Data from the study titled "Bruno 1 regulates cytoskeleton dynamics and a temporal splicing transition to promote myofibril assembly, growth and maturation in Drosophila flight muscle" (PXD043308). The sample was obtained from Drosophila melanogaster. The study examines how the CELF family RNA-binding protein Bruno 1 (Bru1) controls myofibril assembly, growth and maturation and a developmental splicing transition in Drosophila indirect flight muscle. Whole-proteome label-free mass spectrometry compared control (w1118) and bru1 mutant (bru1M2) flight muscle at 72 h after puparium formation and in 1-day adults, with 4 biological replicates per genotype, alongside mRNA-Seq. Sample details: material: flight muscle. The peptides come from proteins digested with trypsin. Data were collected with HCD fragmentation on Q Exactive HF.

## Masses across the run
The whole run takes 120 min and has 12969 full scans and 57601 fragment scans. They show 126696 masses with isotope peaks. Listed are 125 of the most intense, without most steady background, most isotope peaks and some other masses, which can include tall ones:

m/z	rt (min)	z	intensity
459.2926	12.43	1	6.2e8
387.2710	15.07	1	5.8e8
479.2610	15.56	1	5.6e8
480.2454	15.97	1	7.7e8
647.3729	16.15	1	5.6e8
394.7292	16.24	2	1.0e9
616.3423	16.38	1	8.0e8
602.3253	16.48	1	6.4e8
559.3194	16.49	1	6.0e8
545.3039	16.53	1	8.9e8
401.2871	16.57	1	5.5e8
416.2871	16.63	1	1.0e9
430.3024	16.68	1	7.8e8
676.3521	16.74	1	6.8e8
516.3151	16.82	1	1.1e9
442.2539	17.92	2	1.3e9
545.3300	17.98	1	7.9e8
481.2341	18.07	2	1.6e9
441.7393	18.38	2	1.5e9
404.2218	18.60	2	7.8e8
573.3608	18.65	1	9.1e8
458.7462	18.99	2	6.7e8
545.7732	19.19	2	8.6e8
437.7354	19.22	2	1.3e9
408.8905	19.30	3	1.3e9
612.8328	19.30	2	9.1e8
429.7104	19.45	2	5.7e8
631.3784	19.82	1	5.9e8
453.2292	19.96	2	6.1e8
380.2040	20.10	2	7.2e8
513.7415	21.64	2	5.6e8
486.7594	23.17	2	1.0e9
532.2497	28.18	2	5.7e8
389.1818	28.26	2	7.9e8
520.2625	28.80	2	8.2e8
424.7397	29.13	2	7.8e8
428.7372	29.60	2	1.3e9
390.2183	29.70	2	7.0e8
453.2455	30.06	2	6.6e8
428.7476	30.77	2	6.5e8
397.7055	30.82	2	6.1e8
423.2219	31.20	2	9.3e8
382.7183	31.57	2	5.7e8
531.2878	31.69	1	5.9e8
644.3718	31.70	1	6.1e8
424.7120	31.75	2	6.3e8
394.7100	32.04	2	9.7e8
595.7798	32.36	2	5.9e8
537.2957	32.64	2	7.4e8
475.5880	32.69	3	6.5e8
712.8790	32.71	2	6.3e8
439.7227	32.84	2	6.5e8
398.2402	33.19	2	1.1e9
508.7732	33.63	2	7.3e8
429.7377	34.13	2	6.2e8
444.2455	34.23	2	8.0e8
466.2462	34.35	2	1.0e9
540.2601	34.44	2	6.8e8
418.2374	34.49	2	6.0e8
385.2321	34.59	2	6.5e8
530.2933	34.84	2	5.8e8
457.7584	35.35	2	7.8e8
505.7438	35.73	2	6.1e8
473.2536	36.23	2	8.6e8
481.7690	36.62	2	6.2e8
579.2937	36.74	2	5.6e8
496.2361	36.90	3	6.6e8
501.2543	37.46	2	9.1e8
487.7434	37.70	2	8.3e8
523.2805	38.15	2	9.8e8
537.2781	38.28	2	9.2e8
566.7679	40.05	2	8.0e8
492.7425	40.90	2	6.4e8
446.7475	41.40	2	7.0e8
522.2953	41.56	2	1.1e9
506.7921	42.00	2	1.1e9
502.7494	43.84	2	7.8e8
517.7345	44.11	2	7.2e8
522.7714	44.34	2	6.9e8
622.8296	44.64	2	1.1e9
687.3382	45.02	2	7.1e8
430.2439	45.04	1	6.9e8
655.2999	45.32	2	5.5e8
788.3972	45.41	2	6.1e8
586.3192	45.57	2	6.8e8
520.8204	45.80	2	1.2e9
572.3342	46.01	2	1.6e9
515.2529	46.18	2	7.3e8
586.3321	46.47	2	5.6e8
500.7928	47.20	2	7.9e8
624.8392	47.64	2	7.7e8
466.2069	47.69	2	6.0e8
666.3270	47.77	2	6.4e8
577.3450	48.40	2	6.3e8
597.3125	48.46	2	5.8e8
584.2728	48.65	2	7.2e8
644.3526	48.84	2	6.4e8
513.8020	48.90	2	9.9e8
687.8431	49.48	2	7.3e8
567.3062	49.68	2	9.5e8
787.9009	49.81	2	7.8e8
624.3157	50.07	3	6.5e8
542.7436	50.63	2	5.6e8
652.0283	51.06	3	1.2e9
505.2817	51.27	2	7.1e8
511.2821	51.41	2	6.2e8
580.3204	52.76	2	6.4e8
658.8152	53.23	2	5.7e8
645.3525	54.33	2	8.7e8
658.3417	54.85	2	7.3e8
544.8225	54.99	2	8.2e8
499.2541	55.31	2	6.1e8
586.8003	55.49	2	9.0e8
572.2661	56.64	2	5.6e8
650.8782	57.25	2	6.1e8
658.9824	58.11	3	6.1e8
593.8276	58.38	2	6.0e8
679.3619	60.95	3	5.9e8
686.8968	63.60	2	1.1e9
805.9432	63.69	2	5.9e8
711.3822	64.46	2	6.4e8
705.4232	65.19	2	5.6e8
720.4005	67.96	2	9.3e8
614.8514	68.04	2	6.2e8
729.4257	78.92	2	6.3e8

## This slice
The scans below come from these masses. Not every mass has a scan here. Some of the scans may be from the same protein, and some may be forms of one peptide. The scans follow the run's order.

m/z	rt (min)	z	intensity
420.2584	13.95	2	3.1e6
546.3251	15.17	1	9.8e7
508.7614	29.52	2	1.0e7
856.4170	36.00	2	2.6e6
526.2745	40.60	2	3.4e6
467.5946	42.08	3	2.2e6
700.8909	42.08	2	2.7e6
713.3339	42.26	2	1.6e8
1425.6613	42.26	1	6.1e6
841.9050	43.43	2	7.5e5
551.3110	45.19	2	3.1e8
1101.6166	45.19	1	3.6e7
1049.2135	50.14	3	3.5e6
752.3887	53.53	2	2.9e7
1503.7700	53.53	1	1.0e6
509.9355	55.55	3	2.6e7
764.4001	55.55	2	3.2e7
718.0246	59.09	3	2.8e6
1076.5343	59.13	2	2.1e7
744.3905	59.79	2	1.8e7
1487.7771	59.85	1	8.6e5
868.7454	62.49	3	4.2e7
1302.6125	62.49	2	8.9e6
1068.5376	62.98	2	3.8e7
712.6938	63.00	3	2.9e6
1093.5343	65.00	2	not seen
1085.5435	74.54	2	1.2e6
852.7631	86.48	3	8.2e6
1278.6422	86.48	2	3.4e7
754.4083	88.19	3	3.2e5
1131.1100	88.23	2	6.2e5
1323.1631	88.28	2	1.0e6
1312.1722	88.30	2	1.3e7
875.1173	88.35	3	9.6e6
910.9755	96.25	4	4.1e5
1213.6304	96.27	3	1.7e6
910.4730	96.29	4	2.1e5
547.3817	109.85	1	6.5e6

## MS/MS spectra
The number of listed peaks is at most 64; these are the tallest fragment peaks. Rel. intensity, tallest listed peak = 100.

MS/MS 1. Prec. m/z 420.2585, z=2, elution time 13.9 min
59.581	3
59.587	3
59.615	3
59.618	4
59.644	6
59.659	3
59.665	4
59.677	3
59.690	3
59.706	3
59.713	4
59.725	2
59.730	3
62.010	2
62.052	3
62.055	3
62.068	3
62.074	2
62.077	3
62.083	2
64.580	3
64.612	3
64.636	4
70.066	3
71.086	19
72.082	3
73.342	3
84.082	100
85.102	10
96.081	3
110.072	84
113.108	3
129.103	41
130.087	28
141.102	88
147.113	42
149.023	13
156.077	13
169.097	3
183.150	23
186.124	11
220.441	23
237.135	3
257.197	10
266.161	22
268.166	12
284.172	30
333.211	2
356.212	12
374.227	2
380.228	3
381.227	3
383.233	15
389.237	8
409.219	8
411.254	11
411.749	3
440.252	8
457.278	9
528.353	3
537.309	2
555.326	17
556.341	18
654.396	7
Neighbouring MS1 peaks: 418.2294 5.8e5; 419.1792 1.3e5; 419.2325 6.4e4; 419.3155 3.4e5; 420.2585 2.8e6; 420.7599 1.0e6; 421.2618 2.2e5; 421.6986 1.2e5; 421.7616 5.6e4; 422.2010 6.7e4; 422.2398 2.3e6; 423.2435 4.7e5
Suggested sequence: K(+57.02)VTAVHK (fair); or (+57.02)-KVTAVHK (speculative)
From: Isocitric dehydrogenase subunit beta (Idh3b, Q9VD58)
Fragment ions (top candidate): 84.08 imm K-NH3 | 110.07 imm H | 147.11 y1 | 129.10 y1-H2O | 284.17 y2 | 130.09 y1-NH3 | 266.16 y2-H2O | 556.34 b5 | 555.33 y5 | 268.17 b2-NH3 | 411.25 precursor-H2O++ | 257.20 a2 | 457.28 b4 | 409.22 int(TAVH) | 440.25 b4-NH3 | 654.40 y6 | 411.75 precursor-NH3++ | 528.35 a5 | 72.08 imm V | 537.31 y5-H2O

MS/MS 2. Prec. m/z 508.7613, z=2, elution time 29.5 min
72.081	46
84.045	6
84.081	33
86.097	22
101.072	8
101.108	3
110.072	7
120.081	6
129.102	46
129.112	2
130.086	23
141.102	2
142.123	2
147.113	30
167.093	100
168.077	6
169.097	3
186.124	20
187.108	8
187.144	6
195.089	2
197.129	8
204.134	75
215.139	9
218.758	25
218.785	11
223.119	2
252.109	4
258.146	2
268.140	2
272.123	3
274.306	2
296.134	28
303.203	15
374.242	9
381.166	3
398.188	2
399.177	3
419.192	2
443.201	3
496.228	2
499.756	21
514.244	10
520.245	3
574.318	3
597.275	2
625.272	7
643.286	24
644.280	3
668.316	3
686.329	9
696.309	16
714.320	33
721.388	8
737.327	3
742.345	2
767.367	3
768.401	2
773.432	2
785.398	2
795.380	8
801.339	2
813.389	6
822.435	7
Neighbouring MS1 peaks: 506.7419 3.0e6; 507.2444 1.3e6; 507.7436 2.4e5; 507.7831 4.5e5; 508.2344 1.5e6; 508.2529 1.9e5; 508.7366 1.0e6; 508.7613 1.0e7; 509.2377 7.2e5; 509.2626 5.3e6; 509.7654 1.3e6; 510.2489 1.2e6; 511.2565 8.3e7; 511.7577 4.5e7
Suggested sequence: (+57.02)-HTFAEAVGK (tentative); or H(+57.02)TFAEAVGK (speculative)
From: Isocitric dehydrogenase subunit beta (Idh3b, Q9VD58)
Fragment ions (top candidate): 167.09 a1 | 204.13 y2 | 72.08 imm V | 129.10 y1-H2O | 714.32 b6 | 84.08 imm K-NH3 | 147.11 y1 | 296.13 b2 | 643.29 b5 | 130.09 y1-NH3 | 499.76 precursor-H2O++ | 186.12 y2-H2O | 696.31 b6-H2O | 303.20 y3 | 514.24 b4 | 686.33 a6 | 374.24 y4 | 795.38 b7-H2O | 721.39 y7 | 187.11 y2-NH3 | 625.27 b5-H2O | 110.07 imm H | 822.44 y8 | 813.39 b7 | 84.05 imm E-H2O | 120.08 imm F | 272.12 int(AEA) | 443.20 b3 | 574.32 y6 | 101.11 imm K | 268.14 a2 | 398.19 b7-H2O++ | 785.40 a7 | 195.09 b1 | 496.23 b4-H2O | 419.19 int(FAEA)

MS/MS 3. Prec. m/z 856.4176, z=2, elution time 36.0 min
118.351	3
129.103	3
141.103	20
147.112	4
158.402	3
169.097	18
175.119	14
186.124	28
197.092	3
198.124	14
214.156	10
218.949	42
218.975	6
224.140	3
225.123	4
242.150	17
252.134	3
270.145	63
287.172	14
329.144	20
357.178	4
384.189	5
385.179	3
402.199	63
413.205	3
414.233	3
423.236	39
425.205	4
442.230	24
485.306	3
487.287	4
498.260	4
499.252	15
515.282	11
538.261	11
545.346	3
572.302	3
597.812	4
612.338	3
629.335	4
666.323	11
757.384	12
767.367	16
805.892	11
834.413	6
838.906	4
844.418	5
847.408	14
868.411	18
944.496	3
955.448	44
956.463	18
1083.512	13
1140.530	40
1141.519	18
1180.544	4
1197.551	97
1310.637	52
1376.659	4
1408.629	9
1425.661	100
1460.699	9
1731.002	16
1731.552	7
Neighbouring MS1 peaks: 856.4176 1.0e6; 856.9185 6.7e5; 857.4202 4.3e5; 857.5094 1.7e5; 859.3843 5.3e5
Suggested sequence: TK(+57.02)DLGGQSTTQDFTR (fair)
From: Isocitric dehydrogenase subunit beta (Idh3b, Q9VD58), if the peptide is right
Fragment ions: 1425.66 y13 | 1197.55 y11 | 270.15 b2-NH3 | 402.20 b3 | 1310.64 y12 | 955.45 y8 | 1140.53 y10 | 423.24 y3 | 868.41 y7 | 767.37 y6 | 175.12 y1 | 287.17 b2 | 847.41 precursor-H2O++ | 1083.51 y9 | 757.38 b7 | 805.89 y14++ | 538.26 y4 | 515.28 b4 | 666.32 y5 | 1408.63 y13-NH3 | 384.19 b3-H2O | 844.42 b8 | 498.26 b4-NH3 | 487.29 a4 | 572.30 b5 | 414.23 int(K(+57.02)DL)

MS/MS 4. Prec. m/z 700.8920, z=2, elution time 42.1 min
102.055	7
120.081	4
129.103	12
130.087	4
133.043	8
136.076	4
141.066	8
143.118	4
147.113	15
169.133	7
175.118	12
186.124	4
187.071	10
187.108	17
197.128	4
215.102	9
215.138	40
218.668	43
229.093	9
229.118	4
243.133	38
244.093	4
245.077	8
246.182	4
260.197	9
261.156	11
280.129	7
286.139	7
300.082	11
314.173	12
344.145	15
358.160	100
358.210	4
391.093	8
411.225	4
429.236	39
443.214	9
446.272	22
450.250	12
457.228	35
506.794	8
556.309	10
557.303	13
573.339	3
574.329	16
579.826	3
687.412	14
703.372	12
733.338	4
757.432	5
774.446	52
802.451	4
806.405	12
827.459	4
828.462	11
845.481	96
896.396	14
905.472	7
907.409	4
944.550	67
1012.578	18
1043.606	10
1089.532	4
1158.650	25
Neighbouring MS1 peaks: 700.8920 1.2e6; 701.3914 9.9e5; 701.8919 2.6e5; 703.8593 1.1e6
Suggested sequence: LEDVVASIQK(+57.02)NK (good)
From: Isocitric dehydrogenase subunit beta (Idh3b, Q9VD58)
Fragment ions: 358.16 b3 | 845.48 y7 | 944.55 y8 | 774.45 y6 | 215.14 a2 | 429.24 a4 | 243.13 b2 | 457.23 b4 | 1158.65 y10 | 446.27 y3 | 187.11 int(DV-CO) | 574.33 y4 | 344.15 int(EDV) | 147.11 y1 | 687.41 y5 | 557.30 y4-NH3 | 129.10 y1-H2O | 314.17 int(DVV) | 261.16 y2 | 828.46 y7-NH3 | 215.10 int(DV) | 443.21 int(EDVV) | 245.08 int(ED) | 102.06 imm E | 130.09 y1-NH3 | 579.83 y10++

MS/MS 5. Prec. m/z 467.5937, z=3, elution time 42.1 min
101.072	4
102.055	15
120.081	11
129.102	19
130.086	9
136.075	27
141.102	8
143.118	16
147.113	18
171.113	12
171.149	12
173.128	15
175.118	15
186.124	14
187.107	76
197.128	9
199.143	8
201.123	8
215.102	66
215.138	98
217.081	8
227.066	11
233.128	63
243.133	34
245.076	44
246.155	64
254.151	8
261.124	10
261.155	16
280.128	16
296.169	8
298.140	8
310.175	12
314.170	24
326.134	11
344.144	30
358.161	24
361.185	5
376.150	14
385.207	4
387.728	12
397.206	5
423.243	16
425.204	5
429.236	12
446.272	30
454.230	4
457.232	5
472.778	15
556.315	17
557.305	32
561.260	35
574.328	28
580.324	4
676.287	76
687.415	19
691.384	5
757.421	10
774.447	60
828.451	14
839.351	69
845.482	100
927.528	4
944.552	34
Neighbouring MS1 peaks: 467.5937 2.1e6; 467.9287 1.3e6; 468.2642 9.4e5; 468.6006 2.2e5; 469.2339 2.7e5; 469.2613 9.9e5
The same neutral mass as scan 4, at another charge and at about the same time. The peaks in common include scan 4's y1, y2, y3, y4, y5, y6, y7 and y8.
Suggested sequence: LEDVVASIQK(+57.02)NK (good)
From: Isocitric dehydrogenase subunit beta (Idh3b, Q9VD58)
Fragment ions: 845.48 y7 | 215.14 a2 | 774.45 y6 | 944.55 y8 | 243.13 b2 | 557.31 y4-NH3 | 344.14 int(EDV) | 446.27 y3 | 574.33 y4 | 314.17 int(DVV) | 358.16 b3 | 687.42 y5 | 129.10 y1-H2O | 147.11 y1 | 423.24 y7++ | 261.16 y2 | 102.06 imm E | 472.78 y8++ | 828.45 y7-NH3 | 387.73 y6++ | 429.24 a4 | 326.13 int(EDV-H2O) | 757.42 y6-NH3 | 130.09 y1-NH3 | 457.23 b4 | 385.21 int(DVVA) | 101.07 imm Q | 927.53 y8-NH3

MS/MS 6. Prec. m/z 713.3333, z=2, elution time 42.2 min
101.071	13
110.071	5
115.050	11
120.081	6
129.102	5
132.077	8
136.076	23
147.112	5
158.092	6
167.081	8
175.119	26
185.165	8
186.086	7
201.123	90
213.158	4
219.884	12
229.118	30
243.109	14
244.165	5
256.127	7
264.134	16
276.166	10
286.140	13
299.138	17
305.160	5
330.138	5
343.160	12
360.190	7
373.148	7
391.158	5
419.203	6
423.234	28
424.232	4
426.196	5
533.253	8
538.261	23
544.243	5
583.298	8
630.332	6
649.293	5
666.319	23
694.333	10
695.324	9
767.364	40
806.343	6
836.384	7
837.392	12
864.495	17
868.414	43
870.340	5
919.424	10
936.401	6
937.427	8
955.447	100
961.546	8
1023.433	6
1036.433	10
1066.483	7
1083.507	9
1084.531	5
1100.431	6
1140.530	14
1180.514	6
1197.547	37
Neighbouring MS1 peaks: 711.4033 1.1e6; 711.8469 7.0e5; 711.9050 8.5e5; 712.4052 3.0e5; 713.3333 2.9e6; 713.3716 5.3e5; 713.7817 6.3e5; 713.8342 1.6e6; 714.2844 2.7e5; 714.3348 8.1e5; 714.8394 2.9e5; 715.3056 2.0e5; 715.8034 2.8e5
Suggested sequence: DLGGQSTTQDFTR (firm)
From: Isocitric dehydrogenase subunit beta (Idh3b, Q9VD58)
Fragment ions: 955.45 y8 | 201.12 a2 | 868.41 y7 | 767.36 y6 | 1197.55 y11 | 229.12 b2 | 423.23 y3 | 175.12 y1 | 666.32 y5 | 538.26 y4 | 1140.53 y10 | 243.11 int(GGQ) | 101.07 imm Q | 286.14 b3 | 343.16 b4 | 115.05 int(GG) | 276.17 y2 | 1083.51 y9 | 533.25 y9-H2O++ | 1066.48 y9-NH3 | 186.09 int(GQ) | 120.08 imm F | 1180.51 y11-NH3 | 158.09 y1-NH3 | 330.14 int(GGQS) | 649.29 y5-NH3 | 426.20 y7-NH3++ | 391.16 int(QDF)

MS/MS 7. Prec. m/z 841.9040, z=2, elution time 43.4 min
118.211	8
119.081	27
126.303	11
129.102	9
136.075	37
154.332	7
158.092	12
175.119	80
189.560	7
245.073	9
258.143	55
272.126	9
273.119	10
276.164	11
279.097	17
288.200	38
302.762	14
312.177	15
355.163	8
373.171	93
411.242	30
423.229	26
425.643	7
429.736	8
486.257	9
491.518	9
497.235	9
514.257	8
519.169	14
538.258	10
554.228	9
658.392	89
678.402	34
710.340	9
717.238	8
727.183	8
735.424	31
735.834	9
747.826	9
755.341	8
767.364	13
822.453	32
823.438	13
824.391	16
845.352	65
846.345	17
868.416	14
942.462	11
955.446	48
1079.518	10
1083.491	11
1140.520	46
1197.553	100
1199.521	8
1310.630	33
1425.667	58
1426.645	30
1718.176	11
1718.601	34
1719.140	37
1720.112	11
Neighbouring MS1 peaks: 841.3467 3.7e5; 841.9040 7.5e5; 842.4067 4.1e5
Compared with scan 6, this peptide measures about 257.14 Da heavier. Recurring here: that scan's y3, y4, y6, y7, y8, y9, y10 and y11. Shifted by that mass: that scan's b2 to 486.26 (b4 here).
Suggested sequence: TK(+27.99)DLGGQSTTQDFTR (fair); or (+27.99)-TKDLGGQSTTQDFTR (speculative)
From: Isocitric dehydrogenase subunit beta (Idh3b, Q9VD58)
Fragment ions (top candidate): 1197.55 y11 | 373.17 b3 | 175.12 y1 | 1425.67 y13 | 258.14 b2 | 955.45 y8 | 1140.52 y10 | 1310.63 y12 | 423.23 y3 | 868.42 y7 | 767.36 y6 | 158.09 y1-NH3 | 1083.49 y9 | 276.16 y2 | 273.12 int(GQS) | 538.26 y4 | 710.34 b7-H2O | 486.26 b4 | 355.16 b3-H2O

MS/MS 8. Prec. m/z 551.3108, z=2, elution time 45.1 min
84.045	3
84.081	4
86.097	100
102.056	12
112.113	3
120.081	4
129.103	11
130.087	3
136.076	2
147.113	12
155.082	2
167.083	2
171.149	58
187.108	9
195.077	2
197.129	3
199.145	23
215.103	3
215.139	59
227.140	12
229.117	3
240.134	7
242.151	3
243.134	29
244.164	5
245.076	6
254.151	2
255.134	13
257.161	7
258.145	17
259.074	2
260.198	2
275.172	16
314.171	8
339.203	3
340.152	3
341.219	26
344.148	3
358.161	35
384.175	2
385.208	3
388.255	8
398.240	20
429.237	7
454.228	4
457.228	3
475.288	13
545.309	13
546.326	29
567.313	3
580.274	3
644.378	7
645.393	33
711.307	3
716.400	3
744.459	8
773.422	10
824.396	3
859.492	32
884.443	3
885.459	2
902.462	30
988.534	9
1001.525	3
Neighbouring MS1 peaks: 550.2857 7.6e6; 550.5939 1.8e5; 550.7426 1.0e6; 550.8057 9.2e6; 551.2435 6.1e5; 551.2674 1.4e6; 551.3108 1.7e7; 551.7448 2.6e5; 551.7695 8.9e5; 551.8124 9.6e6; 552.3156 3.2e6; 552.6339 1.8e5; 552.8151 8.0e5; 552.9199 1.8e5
Relative to scan 5, the neutral mass is about 299.15 Da lighter. Shared peaks include that scan's b2, b3, b4 and y1. Shifted by that mass: scan 5's y4 to 275.17 (y2 here), y5 to 388.26 (y3 here), y6 to 475.29 (y4 here), y7 to 546.33 (y5 here), y8 to 645.39 (y6 here).
Suggested sequence: LEDVVASIQK (firm)
From: Isocitric dehydrogenase subunit beta (Idh3b, Q9VD58)
Fragment ions: 86.10 imm L/I | 215.14 a2 | 358.16 b3 | 645.39 y6 | 859.49 y8 | 546.33 y5 | 243.13 b2 | 258.15 y2-NH3 | 275.17 y2 | 475.29 y4 | 102.06 imm E | 147.11 y1 | 129.10 y1-H2O | 187.11 int(DV-CO) | 988.53 y9 | 388.26 y3 | 314.17 int(DVV) | 744.46 y7 | 257.16 y2-H2O | 429.24 a4 | 245.08 int(ED) | 84.08 imm K-NH3 | 385.21 int(DVVA) | 457.23 b4 | 215.10 int(DV) | 130.09 y1-NH3 | 84.05 imm E-H2O | 340.15 b3-H2O | 344.15 int(EDV) | 242.15 int(IQ)
Another precursor seems to contribute: VVEEVFGPPK [z=2] - 199.15 b2 | 244.16 y2 | 341.22 y3 | 398.24 y4 | 545.31 y5 | 644.38 y6 | 773.42 y7 | 902.46 y8 | 1001.53 y9

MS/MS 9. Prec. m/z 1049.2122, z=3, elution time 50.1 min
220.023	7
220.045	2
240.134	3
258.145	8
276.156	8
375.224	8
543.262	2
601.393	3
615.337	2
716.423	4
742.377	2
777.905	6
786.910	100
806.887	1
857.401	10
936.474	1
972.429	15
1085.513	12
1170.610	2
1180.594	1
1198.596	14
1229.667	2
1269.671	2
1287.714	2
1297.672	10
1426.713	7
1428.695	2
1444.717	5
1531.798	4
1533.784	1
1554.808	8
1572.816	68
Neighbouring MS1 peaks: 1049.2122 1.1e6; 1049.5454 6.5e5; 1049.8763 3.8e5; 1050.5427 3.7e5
Suggested sequence: unassigned

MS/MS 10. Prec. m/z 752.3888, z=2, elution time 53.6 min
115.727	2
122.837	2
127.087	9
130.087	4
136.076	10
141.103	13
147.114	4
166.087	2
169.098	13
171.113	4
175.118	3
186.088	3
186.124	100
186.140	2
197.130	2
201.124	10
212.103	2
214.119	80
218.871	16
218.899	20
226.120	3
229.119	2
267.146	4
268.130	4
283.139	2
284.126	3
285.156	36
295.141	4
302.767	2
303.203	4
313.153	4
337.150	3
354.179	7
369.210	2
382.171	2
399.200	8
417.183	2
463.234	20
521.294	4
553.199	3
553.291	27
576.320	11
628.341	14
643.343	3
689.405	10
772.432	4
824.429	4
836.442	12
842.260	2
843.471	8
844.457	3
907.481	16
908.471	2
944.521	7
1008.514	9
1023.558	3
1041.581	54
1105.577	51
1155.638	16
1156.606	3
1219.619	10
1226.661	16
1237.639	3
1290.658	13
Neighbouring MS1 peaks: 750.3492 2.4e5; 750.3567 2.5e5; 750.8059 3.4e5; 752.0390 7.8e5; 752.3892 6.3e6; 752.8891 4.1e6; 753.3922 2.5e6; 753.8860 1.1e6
Suggested sequence: NVANPTAM(+15.99)LLC(+57.02)GVK (firm)
From: Isocitric dehydrogenase subunit beta (Idh3b, Q9VD58)
Fragment ions: 186.12 a2 | 214.12 b2 | 1041.58 y10-CH4SO | 1105.58 y10 | 285.16 b3 | 553.29 y10++ | 463.23 y4 | 907.48 y8 | 1226.66 y12-CH4SO | 1290.66 y12 | 836.44 y7 | 576.32 y5 | 1219.62 y11 | 689.41 y6 | 399.20 b4 | 944.52 y9-CH4SO | 147.11 y1 | 268.13 b3-NH3 | 295.14 int(NPT-H2O) | 130.09 y1-NH3 | 267.15 b3-H2O | 313.15 int(NPT) | 171.11 int(VA) | 303.20 y3 | 521.29 y10-CH4SO++ | 186.09 int(AN) | 417.18 int(PTAM(+15.99)) | 212.10 int(NP) | 283.14 int(ANP) | 382.17 b4-NH3

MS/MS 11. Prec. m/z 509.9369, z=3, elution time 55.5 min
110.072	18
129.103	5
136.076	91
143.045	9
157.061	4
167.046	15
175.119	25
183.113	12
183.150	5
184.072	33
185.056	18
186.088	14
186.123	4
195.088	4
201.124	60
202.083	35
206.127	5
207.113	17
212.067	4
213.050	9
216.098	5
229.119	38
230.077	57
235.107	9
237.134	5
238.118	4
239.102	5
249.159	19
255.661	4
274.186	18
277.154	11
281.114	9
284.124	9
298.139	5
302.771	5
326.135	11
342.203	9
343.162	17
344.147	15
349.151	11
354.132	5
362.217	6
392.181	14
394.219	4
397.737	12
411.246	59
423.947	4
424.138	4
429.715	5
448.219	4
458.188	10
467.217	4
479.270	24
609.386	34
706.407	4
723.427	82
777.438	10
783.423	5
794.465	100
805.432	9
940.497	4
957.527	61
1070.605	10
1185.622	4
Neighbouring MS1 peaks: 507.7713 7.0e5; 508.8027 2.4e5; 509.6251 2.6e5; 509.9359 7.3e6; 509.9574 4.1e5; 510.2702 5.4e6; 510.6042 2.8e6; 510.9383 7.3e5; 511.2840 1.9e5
Suggested sequence: NDLDLYANVVHVR (firm)
From: Isocitric dehydrogenase subunit beta (Idh3b, Q9VD58)
Fragment ions: 794.47 y7 | 136.08 imm Y | 723.43 y6 | 957.53 y8 | 201.12 int(DL-CO) | 411.25 y3 | 230.08 b2 | 229.12 int(DL) | 202.08 a2 | 609.39 y5 | 175.12 y1 | 479.27 y8++ | 249.16 int(LY-CO) | 110.07 imm H | 274.19 y2 | 343.16 b3 | 207.11 int(YA-CO) | 344.15 int(DLD) | 186.09 int(AN) | 392.18 int(DLY) | 397.74 y7++ | 349.15 int(YAN) | 326.14 b3-NH3 | 277.15 int(LY) | 777.44 y7-NH3 | 1070.61 y9 | 458.19 b4 | 213.05 b2-NH3 | 235.11 int(YA) | 342.20 int(LDL) | 362.22 y6++ | 206.13 y3++ | 237.13 int(VH) | 212.07 b2-H2O | 394.22 y3-NH3 | 940.50 y8-NH3 | 255.66 y4++ | 706.41 y6-NH3 | 448.22 int(YANV)

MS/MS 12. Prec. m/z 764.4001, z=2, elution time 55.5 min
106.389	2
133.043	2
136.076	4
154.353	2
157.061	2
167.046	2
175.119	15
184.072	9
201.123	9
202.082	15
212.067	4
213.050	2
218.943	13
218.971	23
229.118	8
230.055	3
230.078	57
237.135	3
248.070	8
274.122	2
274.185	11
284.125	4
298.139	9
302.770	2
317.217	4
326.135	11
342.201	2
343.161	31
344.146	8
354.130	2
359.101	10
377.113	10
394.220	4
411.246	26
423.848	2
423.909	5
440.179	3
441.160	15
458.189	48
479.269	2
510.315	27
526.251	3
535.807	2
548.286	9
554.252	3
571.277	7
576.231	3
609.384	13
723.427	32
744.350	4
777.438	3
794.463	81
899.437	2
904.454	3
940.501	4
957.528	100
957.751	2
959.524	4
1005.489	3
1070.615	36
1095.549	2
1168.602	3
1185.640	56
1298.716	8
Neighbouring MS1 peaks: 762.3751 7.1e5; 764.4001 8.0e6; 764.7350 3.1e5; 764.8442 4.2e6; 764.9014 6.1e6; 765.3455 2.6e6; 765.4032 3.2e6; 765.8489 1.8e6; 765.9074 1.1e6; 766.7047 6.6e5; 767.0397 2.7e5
The same neutral mass as scan 11, at another charge and at about the same time. Recurring here: scan 11's y2, y3, y5, y6, y7, y8, y8++ and y9.
Suggested sequence: NDLDLYANVVHVR (firm)
From: Isocitric dehydrogenase subunit beta (Idh3b, Q9VD58)
Fragment ions: 957.53 y8 | 794.46 y7 | 230.08 b2 | 1185.64 y10 | 458.19 b4 | 1070.62 y9 | 723.43 y6 | 343.16 b3 | 510.32 y4 | 411.25 y3 | 202.08 a2 | 441.16 b4-NH3 | 175.12 y1 | 609.38 y5 | 274.19 y2 | 326.14 b3-NH3 | 201.12 int(DL-CO) | 229.12 int(DL) | 1298.72 y11 | 344.15 int(DLD) | 571.28 b5 | 940.50 y8-NH3 | 136.08 imm Y | 394.22 y3-NH3 | 212.07 b2-H2O | 777.44 y7-NH3 | 440.18 b4-H2O | 554.25 b5-NH3 | 237.14 int(VH) | 479.27 y8++ | 342.20 int(LDL) | 213.05 b2-NH3 | 535.81 y9++

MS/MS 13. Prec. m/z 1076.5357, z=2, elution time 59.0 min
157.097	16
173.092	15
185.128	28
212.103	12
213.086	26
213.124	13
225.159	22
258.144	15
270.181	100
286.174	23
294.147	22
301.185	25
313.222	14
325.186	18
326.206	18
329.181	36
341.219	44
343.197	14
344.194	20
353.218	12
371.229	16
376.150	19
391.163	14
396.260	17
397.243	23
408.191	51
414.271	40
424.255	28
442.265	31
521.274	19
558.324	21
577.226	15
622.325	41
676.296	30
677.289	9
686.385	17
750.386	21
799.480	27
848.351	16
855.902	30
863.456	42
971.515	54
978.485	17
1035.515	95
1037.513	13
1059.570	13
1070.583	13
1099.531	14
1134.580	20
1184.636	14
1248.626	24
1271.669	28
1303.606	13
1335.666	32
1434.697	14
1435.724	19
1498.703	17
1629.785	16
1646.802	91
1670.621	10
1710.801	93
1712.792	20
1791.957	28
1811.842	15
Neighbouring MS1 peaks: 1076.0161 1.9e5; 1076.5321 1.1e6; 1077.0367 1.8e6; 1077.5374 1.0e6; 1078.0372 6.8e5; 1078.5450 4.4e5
Suggested sequence: GVLATPDYSNVGDLQTLNM(+15.99)K (firm)
From: Isocitric dehydrogenase subunit beta (Idh3b, Q9VD58)
Fragment ions: 270.18 b3 | 1035.52 y9 | 1710.80 y15 | 1646.80 y15-CH4SO | 971.52 y9-CH4SO | 408.19 y3 | 341.22 b4 | 863.46 y7 | 622.33 y5 | 414.27 a5 | 329.18 int(TLN) | 1335.67 y12 | 442.27 b5 | 855.90 y15++ | 676.30 int(PDYSNV) | 185.13 int(LA) | 424.26 b5-H2O | 213.09 int(PD) | 1248.63 y11 | 286.17 int(LAT) | 294.15 y2 | 750.39 y6 | 558.32 y5-CH4SO | 344.19 y3-CH4SO | 1134.58 y10 | 521.27 y4 | 376.15 int(PDY) | 325.19 int(LQT-H2O) | 978.49 y8 | 1498.70 y13 | 686.39 y6-CH4SO | 157.10 b2 | 173.09 int(AT) | 577.23 int(PDYSN) | 1811.84 y16 | 313.22 a4 | 1099.53 b11-H2O | 391.16 y3-NH3 | 343.20 int(LQT) | 1070.58 y10-CH4SO

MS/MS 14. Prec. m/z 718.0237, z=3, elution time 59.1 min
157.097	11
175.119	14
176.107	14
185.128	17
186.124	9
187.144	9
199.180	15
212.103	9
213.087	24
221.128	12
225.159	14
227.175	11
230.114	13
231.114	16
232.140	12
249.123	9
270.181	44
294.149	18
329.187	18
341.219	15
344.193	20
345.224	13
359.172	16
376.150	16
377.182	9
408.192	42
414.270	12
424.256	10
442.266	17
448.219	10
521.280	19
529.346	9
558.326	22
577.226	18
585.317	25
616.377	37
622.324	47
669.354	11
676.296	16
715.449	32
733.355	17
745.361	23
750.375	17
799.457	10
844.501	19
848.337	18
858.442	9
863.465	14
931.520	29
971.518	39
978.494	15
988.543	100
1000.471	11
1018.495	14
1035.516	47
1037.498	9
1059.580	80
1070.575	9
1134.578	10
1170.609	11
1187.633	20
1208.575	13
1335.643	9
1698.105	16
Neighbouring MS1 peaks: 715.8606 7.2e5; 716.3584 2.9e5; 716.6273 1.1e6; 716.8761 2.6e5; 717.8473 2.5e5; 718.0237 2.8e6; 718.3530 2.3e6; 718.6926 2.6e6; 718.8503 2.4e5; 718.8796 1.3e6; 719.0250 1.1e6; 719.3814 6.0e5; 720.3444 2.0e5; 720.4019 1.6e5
Same neutral mass as scan 13, in a different charge state and at about the same time. Recurring here: scan 13's y3, y4, y5, y6, y7, y8, y9 and y10.
Suggested sequence: GVLATPDYSNVGDLQTLNM(+15.99)K (firm)
From: Isocitric dehydrogenase subunit beta (Idh3b, Q9VD58)
Fragment ions: 622.32 y5 | 1035.52 y9 | 270.18 b3 | 408.19 y3 | 971.52 y9-CH4SO | 558.33 y5-CH4SO | 344.19 y3-CH4SO | 521.28 y4 | 577.23 int(PDYSN) | 294.15 y2 | 750.38 y6 | 442.27 b5 | 733.36 y6-NH3 | 376.15 int(PDY) | 676.30 int(PDYSNV) | 341.22 b4 | 978.49 y8 | 1018.50 b10 | 863.47 y7 | 414.27 a5 | 1000.47 b10-H2O | 157.10 b2 | 424.26 b5-H2O | 1134.58 y10

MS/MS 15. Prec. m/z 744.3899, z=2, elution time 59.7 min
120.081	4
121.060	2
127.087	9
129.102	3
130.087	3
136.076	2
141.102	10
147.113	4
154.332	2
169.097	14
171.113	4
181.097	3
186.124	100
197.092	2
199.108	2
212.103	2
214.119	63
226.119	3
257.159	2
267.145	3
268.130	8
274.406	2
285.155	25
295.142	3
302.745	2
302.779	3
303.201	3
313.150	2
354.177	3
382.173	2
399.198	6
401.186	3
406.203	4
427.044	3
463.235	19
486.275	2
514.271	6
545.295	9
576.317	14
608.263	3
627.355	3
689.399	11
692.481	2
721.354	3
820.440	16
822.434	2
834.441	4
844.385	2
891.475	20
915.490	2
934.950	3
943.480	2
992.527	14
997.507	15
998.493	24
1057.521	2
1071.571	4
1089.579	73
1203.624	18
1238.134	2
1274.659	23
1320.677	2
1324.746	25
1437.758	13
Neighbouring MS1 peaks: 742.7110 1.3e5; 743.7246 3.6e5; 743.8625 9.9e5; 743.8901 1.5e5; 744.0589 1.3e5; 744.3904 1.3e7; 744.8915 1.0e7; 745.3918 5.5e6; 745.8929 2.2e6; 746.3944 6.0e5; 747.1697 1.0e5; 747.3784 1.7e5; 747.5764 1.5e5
Relative to scan 10, the neutral mass is about 16.00 Da lighter. Recurring here: that scan's b2, b3, b4, y1, y3, y4, y5 and y6. Shifted by that mass, divided by the ion's charge: that scan's y7 to 820.44, y8 to 891.48, y10 to 1089.58, y10++ to 545.30, y11 to 1203.62.
Suggested sequence: NVANPTAMLLC(+57.02)GVK (firm)
From: Isocitric dehydrogenase subunit beta (Idh3b, Q9VD58)
Fragment ions: 186.12 a2 | 1089.58 y10 | 214.12 b2 | 285.16 b3 | 1274.66 y12 | 891.48 y8 | 463.24 y4 | 1203.62 y11 | 820.44 y7 | 576.32 y5 | 992.53 y9 | 689.40 y6 | 545.30 y10++ | 268.13 b3-NH3 | 399.20 b4 | 514.27 int(PTAML) | 171.11 int(VA) | 147.11 y1 | 1071.57 y10-H2O | 627.36 int(PTAMLL) | 401.19 int(PTAM) | 303.20 y3 | 267.15 b3-H2O | 181.10 int(PT-H2O) | 129.10 y1-H2O | 295.14 int(NPT-H2O) | 130.09 y1-NH3 | 382.17 b4-NH3 | 212.10 int(NP) | 197.09 b2-NH3 | 257.16 a3 | 313.15 int(NPT) | 199.11 int(PT)

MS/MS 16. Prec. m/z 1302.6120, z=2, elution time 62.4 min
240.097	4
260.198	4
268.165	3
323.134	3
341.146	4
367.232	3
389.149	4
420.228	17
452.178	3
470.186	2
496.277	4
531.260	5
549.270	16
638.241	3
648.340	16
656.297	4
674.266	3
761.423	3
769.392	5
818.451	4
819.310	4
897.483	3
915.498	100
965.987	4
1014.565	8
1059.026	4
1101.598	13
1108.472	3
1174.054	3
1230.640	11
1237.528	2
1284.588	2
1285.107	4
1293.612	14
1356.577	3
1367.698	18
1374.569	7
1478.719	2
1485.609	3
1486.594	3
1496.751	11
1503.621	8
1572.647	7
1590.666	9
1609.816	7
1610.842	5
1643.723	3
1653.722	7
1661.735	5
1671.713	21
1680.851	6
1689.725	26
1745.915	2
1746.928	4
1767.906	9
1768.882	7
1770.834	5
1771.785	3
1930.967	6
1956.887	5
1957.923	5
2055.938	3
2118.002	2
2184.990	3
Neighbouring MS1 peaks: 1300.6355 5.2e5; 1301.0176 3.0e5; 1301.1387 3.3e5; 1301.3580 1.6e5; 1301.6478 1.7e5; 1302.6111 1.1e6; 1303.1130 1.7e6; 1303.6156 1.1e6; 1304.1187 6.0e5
Suggested sequence: EQTEGEYSALEHESVPGIVEC(+57.02)LK (firm)
From: Isocitric dehydrogenase subunit beta (Idh3b, Q9VD58)
Fragment ions: 915.50 y8 | 1689.73 b15 | 1671.71 b15-H2O | 1367.70 y12 | 420.23 y3 | 549.27 y4 | 648.34 y5 | 1293.61 precursor-H2O++ | 1101.60 y10 | 1230.64 y11 | 1496.75 y13 | 1767.91 y16 | 1590.67 b14 | 1503.62 b13 | 1014.57 y9 | 1374.57 b12 | 1572.65 b14-H2O | 1609.82 y14 | 1680.85 y15 | 1930.97 y17 | 1661.74 a15 | 1956.89 b18 | 531.26 y4-H2O | 818.45 y7 | 496.28 int(PGIVE) | 965.99 y17++ | 389.15 int(VEC(+57.02)) | 1059.03 y19++ | 260.20 y2 | 240.10 b2-H2O | 341.15 b3-H2O | 819.31 b7-H2O | 367.23 int(VPGI) | 1356.58 b12-H2O | 897.48 y8-H2O | 2184.99 b20 | 268.17 int(PGI) | 1485.61 b13-H2O | 2055.94 b19 | 1174.05 y21++ | 1108.47 b10 | 1486.59 b13-NH3 | 761.42 y6 | 674.27 b6 | 1478.72 y13-H2O | 1237.53 b11 | 470.19 b4-H2O

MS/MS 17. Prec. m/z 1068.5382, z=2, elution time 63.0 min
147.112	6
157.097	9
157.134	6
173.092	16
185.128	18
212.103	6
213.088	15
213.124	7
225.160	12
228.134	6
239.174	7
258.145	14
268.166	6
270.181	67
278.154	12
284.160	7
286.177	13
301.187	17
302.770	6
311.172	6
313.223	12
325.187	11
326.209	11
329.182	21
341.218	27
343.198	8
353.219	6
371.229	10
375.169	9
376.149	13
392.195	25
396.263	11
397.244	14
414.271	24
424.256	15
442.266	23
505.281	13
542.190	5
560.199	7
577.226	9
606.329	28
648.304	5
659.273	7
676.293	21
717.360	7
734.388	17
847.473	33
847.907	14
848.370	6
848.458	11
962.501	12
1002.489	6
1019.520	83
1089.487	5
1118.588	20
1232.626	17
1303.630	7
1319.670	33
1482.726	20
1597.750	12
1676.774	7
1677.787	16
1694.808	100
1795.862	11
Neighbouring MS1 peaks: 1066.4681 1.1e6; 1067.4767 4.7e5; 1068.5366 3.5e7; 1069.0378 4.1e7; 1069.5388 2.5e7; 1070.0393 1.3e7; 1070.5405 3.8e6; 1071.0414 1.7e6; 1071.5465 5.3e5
Relative to scan 14, the neutral mass is about 15.99 Da lighter. Shared peaks include scan 14's b2, b3, b4 and b5. Shifted by that mass: scan 14's y2 to 278.15, y3 to 392.20, y4 to 505.28, y5 to 606.33, y6 to 734.39.
Suggested sequence: GVLATPDYSNVGDLQTLNMK (firm)
From: Isocitric dehydrogenase subunit beta (Idh3b, Q9VD58)
Fragment ions: 1694.81 y15 | 1019.52 y9 | 270.18 b3 | 1319.67 y12 | 847.47 y7 | 606.33 y5 | 341.22 b4 | 392.20 y3 | 414.27 a5 | 442.27 b5 | 329.18 int(TLN) | 676.29 int(PDYSNV) | 1118.59 y10 | 1482.73 y13 | 185.13 int(LA) | 734.39 y6 | 1232.63 y11 | 1677.79 y15-NH3 | 173.09 int(AT) | 213.09 int(PD) | 424.26 b5-H2O | 847.91 y15++ | 376.15 int(PDY) | 286.18 int(LAT) | 505.28 y4 | 278.15 y2 | 1597.75 y14 | 313.22 a4 | 962.50 y8 | 1795.86 y16 | 325.19 int(LQT-H2O) | 157.10 b2 | 375.17 y3-NH3 | 577.23 int(PDYSN) | 343.20 int(LQT) | 717.36 y6-NH3 | 147.11 y1 | 157.13 int(LA-CO) | 268.17 int(LAT-H2O) | 1002.49 y9-NH3 | 228.13 int(LN) | 311.17 int(TLN-H2O)

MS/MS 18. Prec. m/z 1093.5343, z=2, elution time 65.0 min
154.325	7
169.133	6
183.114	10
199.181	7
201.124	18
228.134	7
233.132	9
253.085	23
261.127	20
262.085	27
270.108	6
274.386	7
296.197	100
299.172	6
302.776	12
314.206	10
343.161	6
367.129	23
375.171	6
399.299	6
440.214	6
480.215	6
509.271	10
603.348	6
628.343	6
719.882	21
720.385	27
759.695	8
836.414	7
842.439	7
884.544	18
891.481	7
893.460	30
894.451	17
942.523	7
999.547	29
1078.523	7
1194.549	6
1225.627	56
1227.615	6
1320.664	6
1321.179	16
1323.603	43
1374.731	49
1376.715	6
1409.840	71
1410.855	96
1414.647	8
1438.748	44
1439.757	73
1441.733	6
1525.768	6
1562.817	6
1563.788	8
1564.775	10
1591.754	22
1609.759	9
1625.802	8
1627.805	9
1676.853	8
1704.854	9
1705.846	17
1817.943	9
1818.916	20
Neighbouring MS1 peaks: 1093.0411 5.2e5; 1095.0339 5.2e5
Suggested sequence: DLGGQSTTQDFTRAIILNM(+15.99)S isolated at M+2 (good)
From: Isocitric dehydrogenase subunit beta (Idh3b, Q9VD58)
Fragment ions: 367.13 y3 | 253.09 y2 | 201.12 a2 | 1705.85 b16 isotope | 1817.94 b17 | 1704.85 b16 | 1676.85 a16 | 480.22 y4 | 343.16 b4 | 1525.77 y13 | 1562.82 y14-CH4SO

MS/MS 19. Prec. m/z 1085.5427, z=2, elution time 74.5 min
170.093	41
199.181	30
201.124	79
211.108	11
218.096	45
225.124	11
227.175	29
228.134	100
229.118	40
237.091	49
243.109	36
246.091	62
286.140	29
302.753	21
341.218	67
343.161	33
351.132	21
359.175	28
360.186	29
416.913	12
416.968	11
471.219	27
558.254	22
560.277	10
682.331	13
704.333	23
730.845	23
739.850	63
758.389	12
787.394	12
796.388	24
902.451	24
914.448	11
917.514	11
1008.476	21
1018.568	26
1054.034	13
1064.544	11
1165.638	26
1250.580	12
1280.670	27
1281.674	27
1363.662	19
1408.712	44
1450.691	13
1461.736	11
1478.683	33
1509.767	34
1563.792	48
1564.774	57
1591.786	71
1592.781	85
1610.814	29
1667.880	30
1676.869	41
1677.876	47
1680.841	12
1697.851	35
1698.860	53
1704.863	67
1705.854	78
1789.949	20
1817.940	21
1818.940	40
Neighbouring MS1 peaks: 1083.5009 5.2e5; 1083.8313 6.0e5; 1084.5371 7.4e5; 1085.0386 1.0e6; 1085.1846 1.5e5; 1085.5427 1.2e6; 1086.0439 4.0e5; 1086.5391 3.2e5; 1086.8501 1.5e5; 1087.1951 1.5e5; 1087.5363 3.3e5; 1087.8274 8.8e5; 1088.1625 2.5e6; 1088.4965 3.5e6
Suggested sequence: DLGGQSTTQDFTRAIILNMS isolated at M+2 (firm)
From: Isocitric dehydrogenase subunit beta (Idh3b, Q9VD58)
Fragment ions: 228.13 int(LN) | 1592.78 y14-H2O | 201.12 a2 | 1705.85 b16 isotope | 1591.79 b15 | 341.22 int(ILN) | 1704.86 b16 | 739.85 b14++ | 246.09 int(NM) | 1698.86 y15 isotope | 237.09 y2 | 1677.88 a16 isotope | 218.10 int(NM-CO) | 1408.71 y12 | 1676.87 a16 | 1818.94 b17 isotope | 229.12 b2 | 243.11 int(GGQ) | 1697.85 y15 | 1509.77 y13 | 1478.68 b14 | 343.16 b4 | 199.18 int(II-CO) | 1610.81 y14 | 286.14 b3 | 227.18 int(II) | 359.18 int(LNM) | 471.22 b5 | 1281.67 y11 isotope | 1280.67 y11 | 1165.64 y10 | 1018.57 y9 | 796.39 b15++ | 730.85 b14-H2O++ | 704.33 b13++ | 558.25 b6 | 351.13 y3 | 1817.94 b17 | 1789.95 a17 | 1450.69 a14 | 787.39 b15-H2O++ | 1680.84 y15-NH3 | 211.11 b2-H2O | 917.51 y8 | 560.28 y5-NH3

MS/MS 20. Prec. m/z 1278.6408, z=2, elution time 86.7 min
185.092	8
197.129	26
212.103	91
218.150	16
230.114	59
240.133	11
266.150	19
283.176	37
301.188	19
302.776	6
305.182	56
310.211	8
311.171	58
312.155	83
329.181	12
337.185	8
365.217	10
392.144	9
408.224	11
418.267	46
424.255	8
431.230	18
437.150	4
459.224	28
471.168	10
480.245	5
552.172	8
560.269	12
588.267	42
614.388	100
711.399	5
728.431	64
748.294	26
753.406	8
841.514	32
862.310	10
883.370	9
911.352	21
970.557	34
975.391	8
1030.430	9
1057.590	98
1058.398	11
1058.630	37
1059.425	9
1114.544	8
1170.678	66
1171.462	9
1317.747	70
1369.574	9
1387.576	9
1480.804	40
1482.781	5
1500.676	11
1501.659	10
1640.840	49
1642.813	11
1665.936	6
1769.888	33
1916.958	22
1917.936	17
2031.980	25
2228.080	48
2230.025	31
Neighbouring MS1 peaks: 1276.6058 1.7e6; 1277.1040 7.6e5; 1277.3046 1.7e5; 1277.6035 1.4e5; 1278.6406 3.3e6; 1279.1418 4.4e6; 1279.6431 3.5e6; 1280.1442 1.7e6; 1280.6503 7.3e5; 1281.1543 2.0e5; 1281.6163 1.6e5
Suggested sequence: AASVPVDFEC(+57.02)YFLSEINPVLSAK (firm)
From: Isocitric dehydrogenase subunit beta (Idh3b, Q9VD58)
Fragment ions: 614.39 y6 | 1057.59 y10 | 212.10 b3-H2O | 312.16 int(PVD) | 1317.75 y12 | 1170.68 y11 | 728.43 y7 | 230.11 b3 | 311.17 b4-H2O | 305.18 y3 | 1640.84 y14 | 2228.08 y19 | 418.27 y4 | 588.27 int(PVDFE) | 1480.80 y13 | 970.56 y9 | 1769.89 y15 | 841.51 y8 | 459.22 int(PVDF) | 197.13 int(VP) | 748.29 int(PVDFEC(+57.02)) | 2031.98 y17 | 1916.96 y16 | 301.19 a4 | 218.15 y2 | 329.18 b4 | 408.22 b5-H2O | 471.17 int(C(+57.02)YF) | 392.14 int(DFE) | 1114.54 y19++ | 310.21 int(PVL) | 552.17 int(DFEC(+57.02)) | 424.26 int(INPV) | 711.40 y7-NH3 | 437.15 int(FEC(+57.02))

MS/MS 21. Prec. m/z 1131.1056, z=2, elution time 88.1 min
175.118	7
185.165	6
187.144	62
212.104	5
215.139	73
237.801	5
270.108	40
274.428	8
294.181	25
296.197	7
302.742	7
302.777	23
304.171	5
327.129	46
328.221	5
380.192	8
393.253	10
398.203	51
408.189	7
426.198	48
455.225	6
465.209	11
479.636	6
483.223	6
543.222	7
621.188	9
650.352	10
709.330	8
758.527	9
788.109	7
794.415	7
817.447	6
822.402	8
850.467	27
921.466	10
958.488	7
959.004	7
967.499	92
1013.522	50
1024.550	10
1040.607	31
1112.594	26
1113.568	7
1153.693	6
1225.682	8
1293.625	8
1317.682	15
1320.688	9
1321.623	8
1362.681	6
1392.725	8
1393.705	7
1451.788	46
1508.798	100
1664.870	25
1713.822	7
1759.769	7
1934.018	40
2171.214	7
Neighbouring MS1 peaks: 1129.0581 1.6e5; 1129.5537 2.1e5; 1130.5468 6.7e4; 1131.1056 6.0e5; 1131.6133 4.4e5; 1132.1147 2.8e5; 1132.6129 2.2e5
Suggested sequence: TLIPGDGVGPELVYSLQEVFK (firm)
From: Isocitric dehydrogenase subunit beta (Idh3b, Q9VD58)
Fragment ions: 1508.80 y13 | 967.50 y18++ | 215.14 b2 | 187.14 a2 | 1013.52 y8 | 426.20 int(PGDGV) | 1451.79 y12 | 327.13 int(PGDG) | 270.11 int(PGD) | 1934.02 y18 | 850.47 y7 | 1112.59 y9 | 294.18 y2 | 1664.87 y15 | 650.35 y5 | 393.25 y3 | 1225.68 y10 | 959.00 y18-NH3++ | 958.49 y18-H2O++ | 483.22 int(PGDGVG) | 328.22 b3

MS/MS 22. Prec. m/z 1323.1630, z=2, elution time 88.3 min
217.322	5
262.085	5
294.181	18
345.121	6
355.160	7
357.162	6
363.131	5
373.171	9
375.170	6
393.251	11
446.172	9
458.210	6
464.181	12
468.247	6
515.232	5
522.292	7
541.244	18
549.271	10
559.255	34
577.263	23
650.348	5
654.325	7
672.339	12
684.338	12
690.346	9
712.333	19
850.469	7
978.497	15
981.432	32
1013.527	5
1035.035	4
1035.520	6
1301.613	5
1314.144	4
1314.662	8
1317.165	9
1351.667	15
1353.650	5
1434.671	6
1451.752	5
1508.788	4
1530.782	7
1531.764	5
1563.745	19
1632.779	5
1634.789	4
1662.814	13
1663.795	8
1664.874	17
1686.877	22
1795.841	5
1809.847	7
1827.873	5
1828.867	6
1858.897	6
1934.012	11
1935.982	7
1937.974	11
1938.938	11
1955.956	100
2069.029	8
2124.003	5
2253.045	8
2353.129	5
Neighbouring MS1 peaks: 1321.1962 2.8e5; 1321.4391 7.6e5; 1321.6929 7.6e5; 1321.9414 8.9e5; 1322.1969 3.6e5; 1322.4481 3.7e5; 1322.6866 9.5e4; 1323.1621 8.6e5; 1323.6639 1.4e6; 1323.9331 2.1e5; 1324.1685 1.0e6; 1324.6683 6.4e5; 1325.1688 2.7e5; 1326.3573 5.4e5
Against scan 21, this peptide measures about 384.11 Da heavier. Recurring here: that scan's y2, y3, y5, y7, y8, y13 and y15.
Suggested sequence: TTC(+57.02)TLIPGDGVGPELVYSLQEVFK + a sodium ion in place of a proton (+21.982 Da) (site open) (good)
From: Isocitric dehydrogenase subunit beta (Idh3b, Q9VD58)
Fragment ions: 1955.96 y18 | 559.26 b5-H2O | 981.43 b9 | 577.26 b5 | 294.18 y2 | 1664.87 y15 | 978.50 y18++ | 672.34 b6-H2O | 464.18 b4 | 1937.97 y18-H2O | 393.25 y3 | 1938.94 y18-NH3 | 549.27 a5 | 446.17 b4-H2O | 690.35 b6 | 2253.05 b21 | 2069.03 y19 | 1314.66 precursor-NH3++ | 522.29 y4 | 850.47 y7 | 375.17 int(C(+57.02)TL) | 345.12 b3-H2O | 1858.90 y17 | 363.13 b3 | 1795.84 b17 | 1632.78 b16 | 1013.53 y8 | 262.09 int(TC(+57.02)) | 650.35 y5 | 2124.00 b20 | 1451.75 y12 | 1035.04 y19++ | 1314.14 precursor-H2O++ | 1508.79 y13

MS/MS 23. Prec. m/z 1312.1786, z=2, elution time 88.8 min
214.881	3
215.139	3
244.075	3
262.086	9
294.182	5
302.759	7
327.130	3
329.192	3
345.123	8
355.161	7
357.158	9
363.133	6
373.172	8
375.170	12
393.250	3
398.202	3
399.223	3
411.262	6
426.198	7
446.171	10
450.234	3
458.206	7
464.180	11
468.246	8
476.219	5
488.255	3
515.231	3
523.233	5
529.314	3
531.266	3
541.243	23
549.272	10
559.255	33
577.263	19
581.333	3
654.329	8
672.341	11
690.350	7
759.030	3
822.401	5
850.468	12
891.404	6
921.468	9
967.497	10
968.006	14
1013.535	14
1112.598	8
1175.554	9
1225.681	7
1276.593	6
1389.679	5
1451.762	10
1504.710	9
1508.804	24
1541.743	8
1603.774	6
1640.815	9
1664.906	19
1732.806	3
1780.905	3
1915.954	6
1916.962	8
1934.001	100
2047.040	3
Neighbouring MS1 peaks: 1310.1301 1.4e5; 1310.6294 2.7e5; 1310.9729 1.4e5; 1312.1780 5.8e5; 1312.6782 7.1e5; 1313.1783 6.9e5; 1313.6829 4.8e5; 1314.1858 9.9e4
Compared with scan 22, this peptide measures about 21.97 Da lighter. Shared peaks include that scan's b6, y2, y3, y7, y8, y12, y13 and y15. Shifted by that mass, divided by the ion's charge: that scan's y18 to 1934.00, y18++ to 967.50, y19 to 2047.04.
Suggested sequence: TTC(+57.02)TLIPGDGVGPELVYSLQEVFK (good)
From: Isocitric dehydrogenase subunit beta (Idh3b, Q9VD58)
Fragment ions: 1934.00 y18 | 559.26 b5-H2O | 1508.80 y13 | 577.26 b5 | 1664.91 y15 | 968.01 y18++ isotope | 1013.54 y8 | 850.47 y7 | 375.17 int(C(+57.02)TL) | 672.34 b6-H2O | 464.18 b4 | 549.27 a5 | 967.50 y18++ | 446.17 b4-H2O | 1451.76 y12 | 357.16 int(C(+57.02)TL-H2O) | 262.09 int(TC(+57.02)) | 345.12 b3-H2O | 1112.60 y9 | 1916.96 y18-NH3 | 426.20 int(PGDGV) | 690.35 b6 | 1225.68 y10 | 363.13 b3 | 1915.95 y18-H2O | 476.22 int(TC(+57.02)TL) | 294.18 y2 | 393.25 y3 | 215.14 int(TL) | 2047.04 y19 | 244.08 int(TC(+57.02)-H2O) | 488.26 int(C(+57.02)TLI) | 327.13 int(PGDG)

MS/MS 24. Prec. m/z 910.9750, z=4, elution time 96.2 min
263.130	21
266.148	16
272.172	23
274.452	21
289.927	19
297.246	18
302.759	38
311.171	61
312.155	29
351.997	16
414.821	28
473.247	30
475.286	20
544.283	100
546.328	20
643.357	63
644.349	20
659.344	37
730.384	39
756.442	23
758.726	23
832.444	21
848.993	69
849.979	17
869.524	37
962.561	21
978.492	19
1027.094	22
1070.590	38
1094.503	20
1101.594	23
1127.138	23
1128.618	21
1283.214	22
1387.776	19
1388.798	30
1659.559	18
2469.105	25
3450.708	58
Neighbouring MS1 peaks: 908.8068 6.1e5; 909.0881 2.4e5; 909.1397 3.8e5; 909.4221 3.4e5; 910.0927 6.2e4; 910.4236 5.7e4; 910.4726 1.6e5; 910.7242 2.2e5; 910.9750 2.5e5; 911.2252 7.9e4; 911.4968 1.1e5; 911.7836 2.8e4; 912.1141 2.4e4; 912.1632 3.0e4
Suggested sequence: AASVPVDFEC(+57.02)YFLSEINPVLSAKLEDVVASIQK isolated at M+2 (good)
From: Isocitric dehydrogenase subunit beta (Idh3b, Q9VD58)
Fragment ions: 848.99 y16++ | 311.17 b4-H2O | 1070.59 y20++ | 312.16 int(PVD) | 1127.14 y21++ | 1101.59 y10 | 1027.09 y19++ | 962.56 y18++ | 475.29 y4 | 546.33 y5 | 1387.78 y13

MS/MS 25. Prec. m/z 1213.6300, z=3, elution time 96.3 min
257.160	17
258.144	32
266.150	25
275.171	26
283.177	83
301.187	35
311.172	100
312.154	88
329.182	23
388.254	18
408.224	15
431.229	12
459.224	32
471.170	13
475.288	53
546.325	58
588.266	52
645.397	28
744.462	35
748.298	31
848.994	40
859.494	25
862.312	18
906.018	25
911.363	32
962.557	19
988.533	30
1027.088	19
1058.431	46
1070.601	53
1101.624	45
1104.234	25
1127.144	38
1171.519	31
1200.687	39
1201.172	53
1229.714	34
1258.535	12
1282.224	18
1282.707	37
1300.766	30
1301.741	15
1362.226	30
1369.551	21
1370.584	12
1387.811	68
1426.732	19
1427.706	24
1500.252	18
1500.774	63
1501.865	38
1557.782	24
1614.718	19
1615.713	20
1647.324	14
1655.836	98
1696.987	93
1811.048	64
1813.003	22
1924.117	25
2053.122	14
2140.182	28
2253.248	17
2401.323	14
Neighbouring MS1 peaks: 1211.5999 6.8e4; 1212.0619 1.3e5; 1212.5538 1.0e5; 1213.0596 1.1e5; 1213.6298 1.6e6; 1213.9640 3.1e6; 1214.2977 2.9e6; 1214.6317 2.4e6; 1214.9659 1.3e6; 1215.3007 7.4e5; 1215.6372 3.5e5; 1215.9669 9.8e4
Compared with scan 20, this peptide measures about 1082.60 Da heavier. Recurring here: that scan's b4. Moved by the same mass: that scan's y2 to 1300.77 (y12 here), y6 to 1696.99 (y16 here), y7 to 1811.05 (y17 here), y8 to 1924.12 (y18 here), y9 to 2053.12 (y19 here).
Suggested sequence: AASVPVDFEC(+57.02)YFLSEINPVLSAKLEDVVASIQK (firm)
From: Isocitric dehydrogenase subunit beta (Idh3b, Q9VD58)
Fragment ions: 311.17 b4-H2O | 1655.84 y29++ | 1696.99 y16 | 312.15 int(PVD) | 1811.05 y17 | 546.33 y5 | 475.29 y4 | 1070.60 y20++ | 588.27 int(PVDFE) | 1101.62 y10 | 848.99 y16++ | 1200.69 y22++ | 1127.14 y21++ | 301.19 a4 | 744.46 y7 | 1229.71 y11 | 258.14 y2-NH3 | 459.22 int(PVDF) | 748.30 int(PVDFEC(+57.02)) | 1362.23 y24++ | 988.53 y9 | 1300.77 y12 | 645.40 y6 | 2140.18 y20 | 275.17 y2 | 859.49 y8 | 906.02 y17++ | 1924.12 y18 | 1557.78 y27++ | 329.18 b4 | 1426.73 y25++ | 962.56 y18++ | 1027.09 y19++ | 1500.25 y26++ | 1282.22 y23++ | 388.25 y3 | 257.16 y2-H2O | 2253.25 y21 | 408.22 b5-H2O | 1647.32 y29-NH3++ | 2053.12 y19 | 471.17 int(C(+57.02)YF)

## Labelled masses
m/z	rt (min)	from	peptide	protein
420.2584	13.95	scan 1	K(+57.02)VTAVHK (site uncertain)	Idh3b
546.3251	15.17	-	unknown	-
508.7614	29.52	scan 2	(+57.02)-HTFAEAVGK (site uncertain)	Idh3b
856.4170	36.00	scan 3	TK(+57.02)DLGGQSTTQDFTR (uncertain)	Idh3b, if the peptide is right
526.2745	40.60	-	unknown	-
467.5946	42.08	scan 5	LEDVVASIQK(+57.02)NK	Idh3b
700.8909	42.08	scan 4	LEDVVASIQK(+57.02)NK	Idh3b
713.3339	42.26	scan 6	DLGGQSTTQDFTR	Idh3b
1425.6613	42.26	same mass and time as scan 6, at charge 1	DLGGQSTTQDFTR	Idh3b
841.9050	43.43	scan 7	TK(+27.99)DLGGQSTTQDFTR (site uncertain)	Idh3b
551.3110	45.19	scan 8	LEDVVASIQK	Idh3b
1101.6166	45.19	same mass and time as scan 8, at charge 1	LEDVVASIQK	Idh3b
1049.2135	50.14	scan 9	unknown	-
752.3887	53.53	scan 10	NVANPTAM(+15.99)LLC(+57.02)GVK	Idh3b
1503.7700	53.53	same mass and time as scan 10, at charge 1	NVANPTAM(+15.99)LLC(+57.02)GVK	Idh3b
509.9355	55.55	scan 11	NDLDLYANVVHVR	Idh3b
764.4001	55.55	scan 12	NDLDLYANVVHVR	Idh3b
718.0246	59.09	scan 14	GVLATPDYSNVGDLQTLNM(+15.99)K	Idh3b
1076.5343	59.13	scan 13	GVLATPDYSNVGDLQTLNM(+15.99)K	Idh3b
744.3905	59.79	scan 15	NVANPTAMLLC(+57.02)GVK	Idh3b
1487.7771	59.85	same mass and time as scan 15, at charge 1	NVANPTAMLLC(+57.02)GVK	Idh3b
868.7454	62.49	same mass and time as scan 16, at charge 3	EQTEGEYSALEHESVPGIVEC(+57.02)LK	Idh3b
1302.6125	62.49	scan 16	EQTEGEYSALEHESVPGIVEC(+57.02)LK	Idh3b
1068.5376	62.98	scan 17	GVLATPDYSNVGDLQTLNMK	Idh3b
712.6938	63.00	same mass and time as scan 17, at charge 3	GVLATPDYSNVGDLQTLNMK	Idh3b
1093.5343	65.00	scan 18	DLGGQSTTQDFTRAIILNM(+15.99)S isolated at M+2	Idh3b
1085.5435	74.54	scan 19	DLGGQSTTQDFTRAIILNMS isolated at M+2	Idh3b
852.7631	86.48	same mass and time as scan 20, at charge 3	AASVPVDFEC(+57.02)YFLSEINPVLSAK	Idh3b
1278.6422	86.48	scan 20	AASVPVDFEC(+57.02)YFLSEINPVLSAK	Idh3b
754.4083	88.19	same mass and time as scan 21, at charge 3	TLIPGDGVGPELVYSLQEVFK	Idh3b
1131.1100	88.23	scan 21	TLIPGDGVGPELVYSLQEVFK	Idh3b
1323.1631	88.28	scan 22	TTC(+57.02)TLIPGDGVGPELVYSLQEVFK with a sodium ion in place of a proton (+21.982 Da) (unlocalised)	Idh3b
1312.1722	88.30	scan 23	TTC(+57.02)TLIPGDGVGPELVYSLQEVFK	Idh3b
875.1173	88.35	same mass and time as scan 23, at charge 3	TTC(+57.02)TLIPGDGVGPELVYSLQEVFK	Idh3b
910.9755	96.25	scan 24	AASVPVDFEC(+57.02)YFLSEINPVLSAKLEDVVASIQK isolated at M+2	Idh3b
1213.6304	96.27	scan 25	AASVPVDFEC(+57.02)YFLSEINPVLSAKLEDVVASIQK	Idh3b
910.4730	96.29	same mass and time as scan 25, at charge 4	AASVPVDFEC(+57.02)YFLSEINPVLSAKLEDVVASIQK	Idh3b
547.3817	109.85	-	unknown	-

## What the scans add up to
- Scans 1, 2, 4, 5, 6, 7, 8, 10, 11, 12, 13, 14, 15, 16, 17, 18, 19, 20, 21, 22, 23, 24 and 25: 15 peptides of Isocitric dehydrogenase subunit beta (Idh3b, Q9VD58). These scans cover residues 38-96, 101-120, 123-135, 154-176, 201-207, 298-320 and 349-370 of its 370 residues. Scan 3 may belong here too.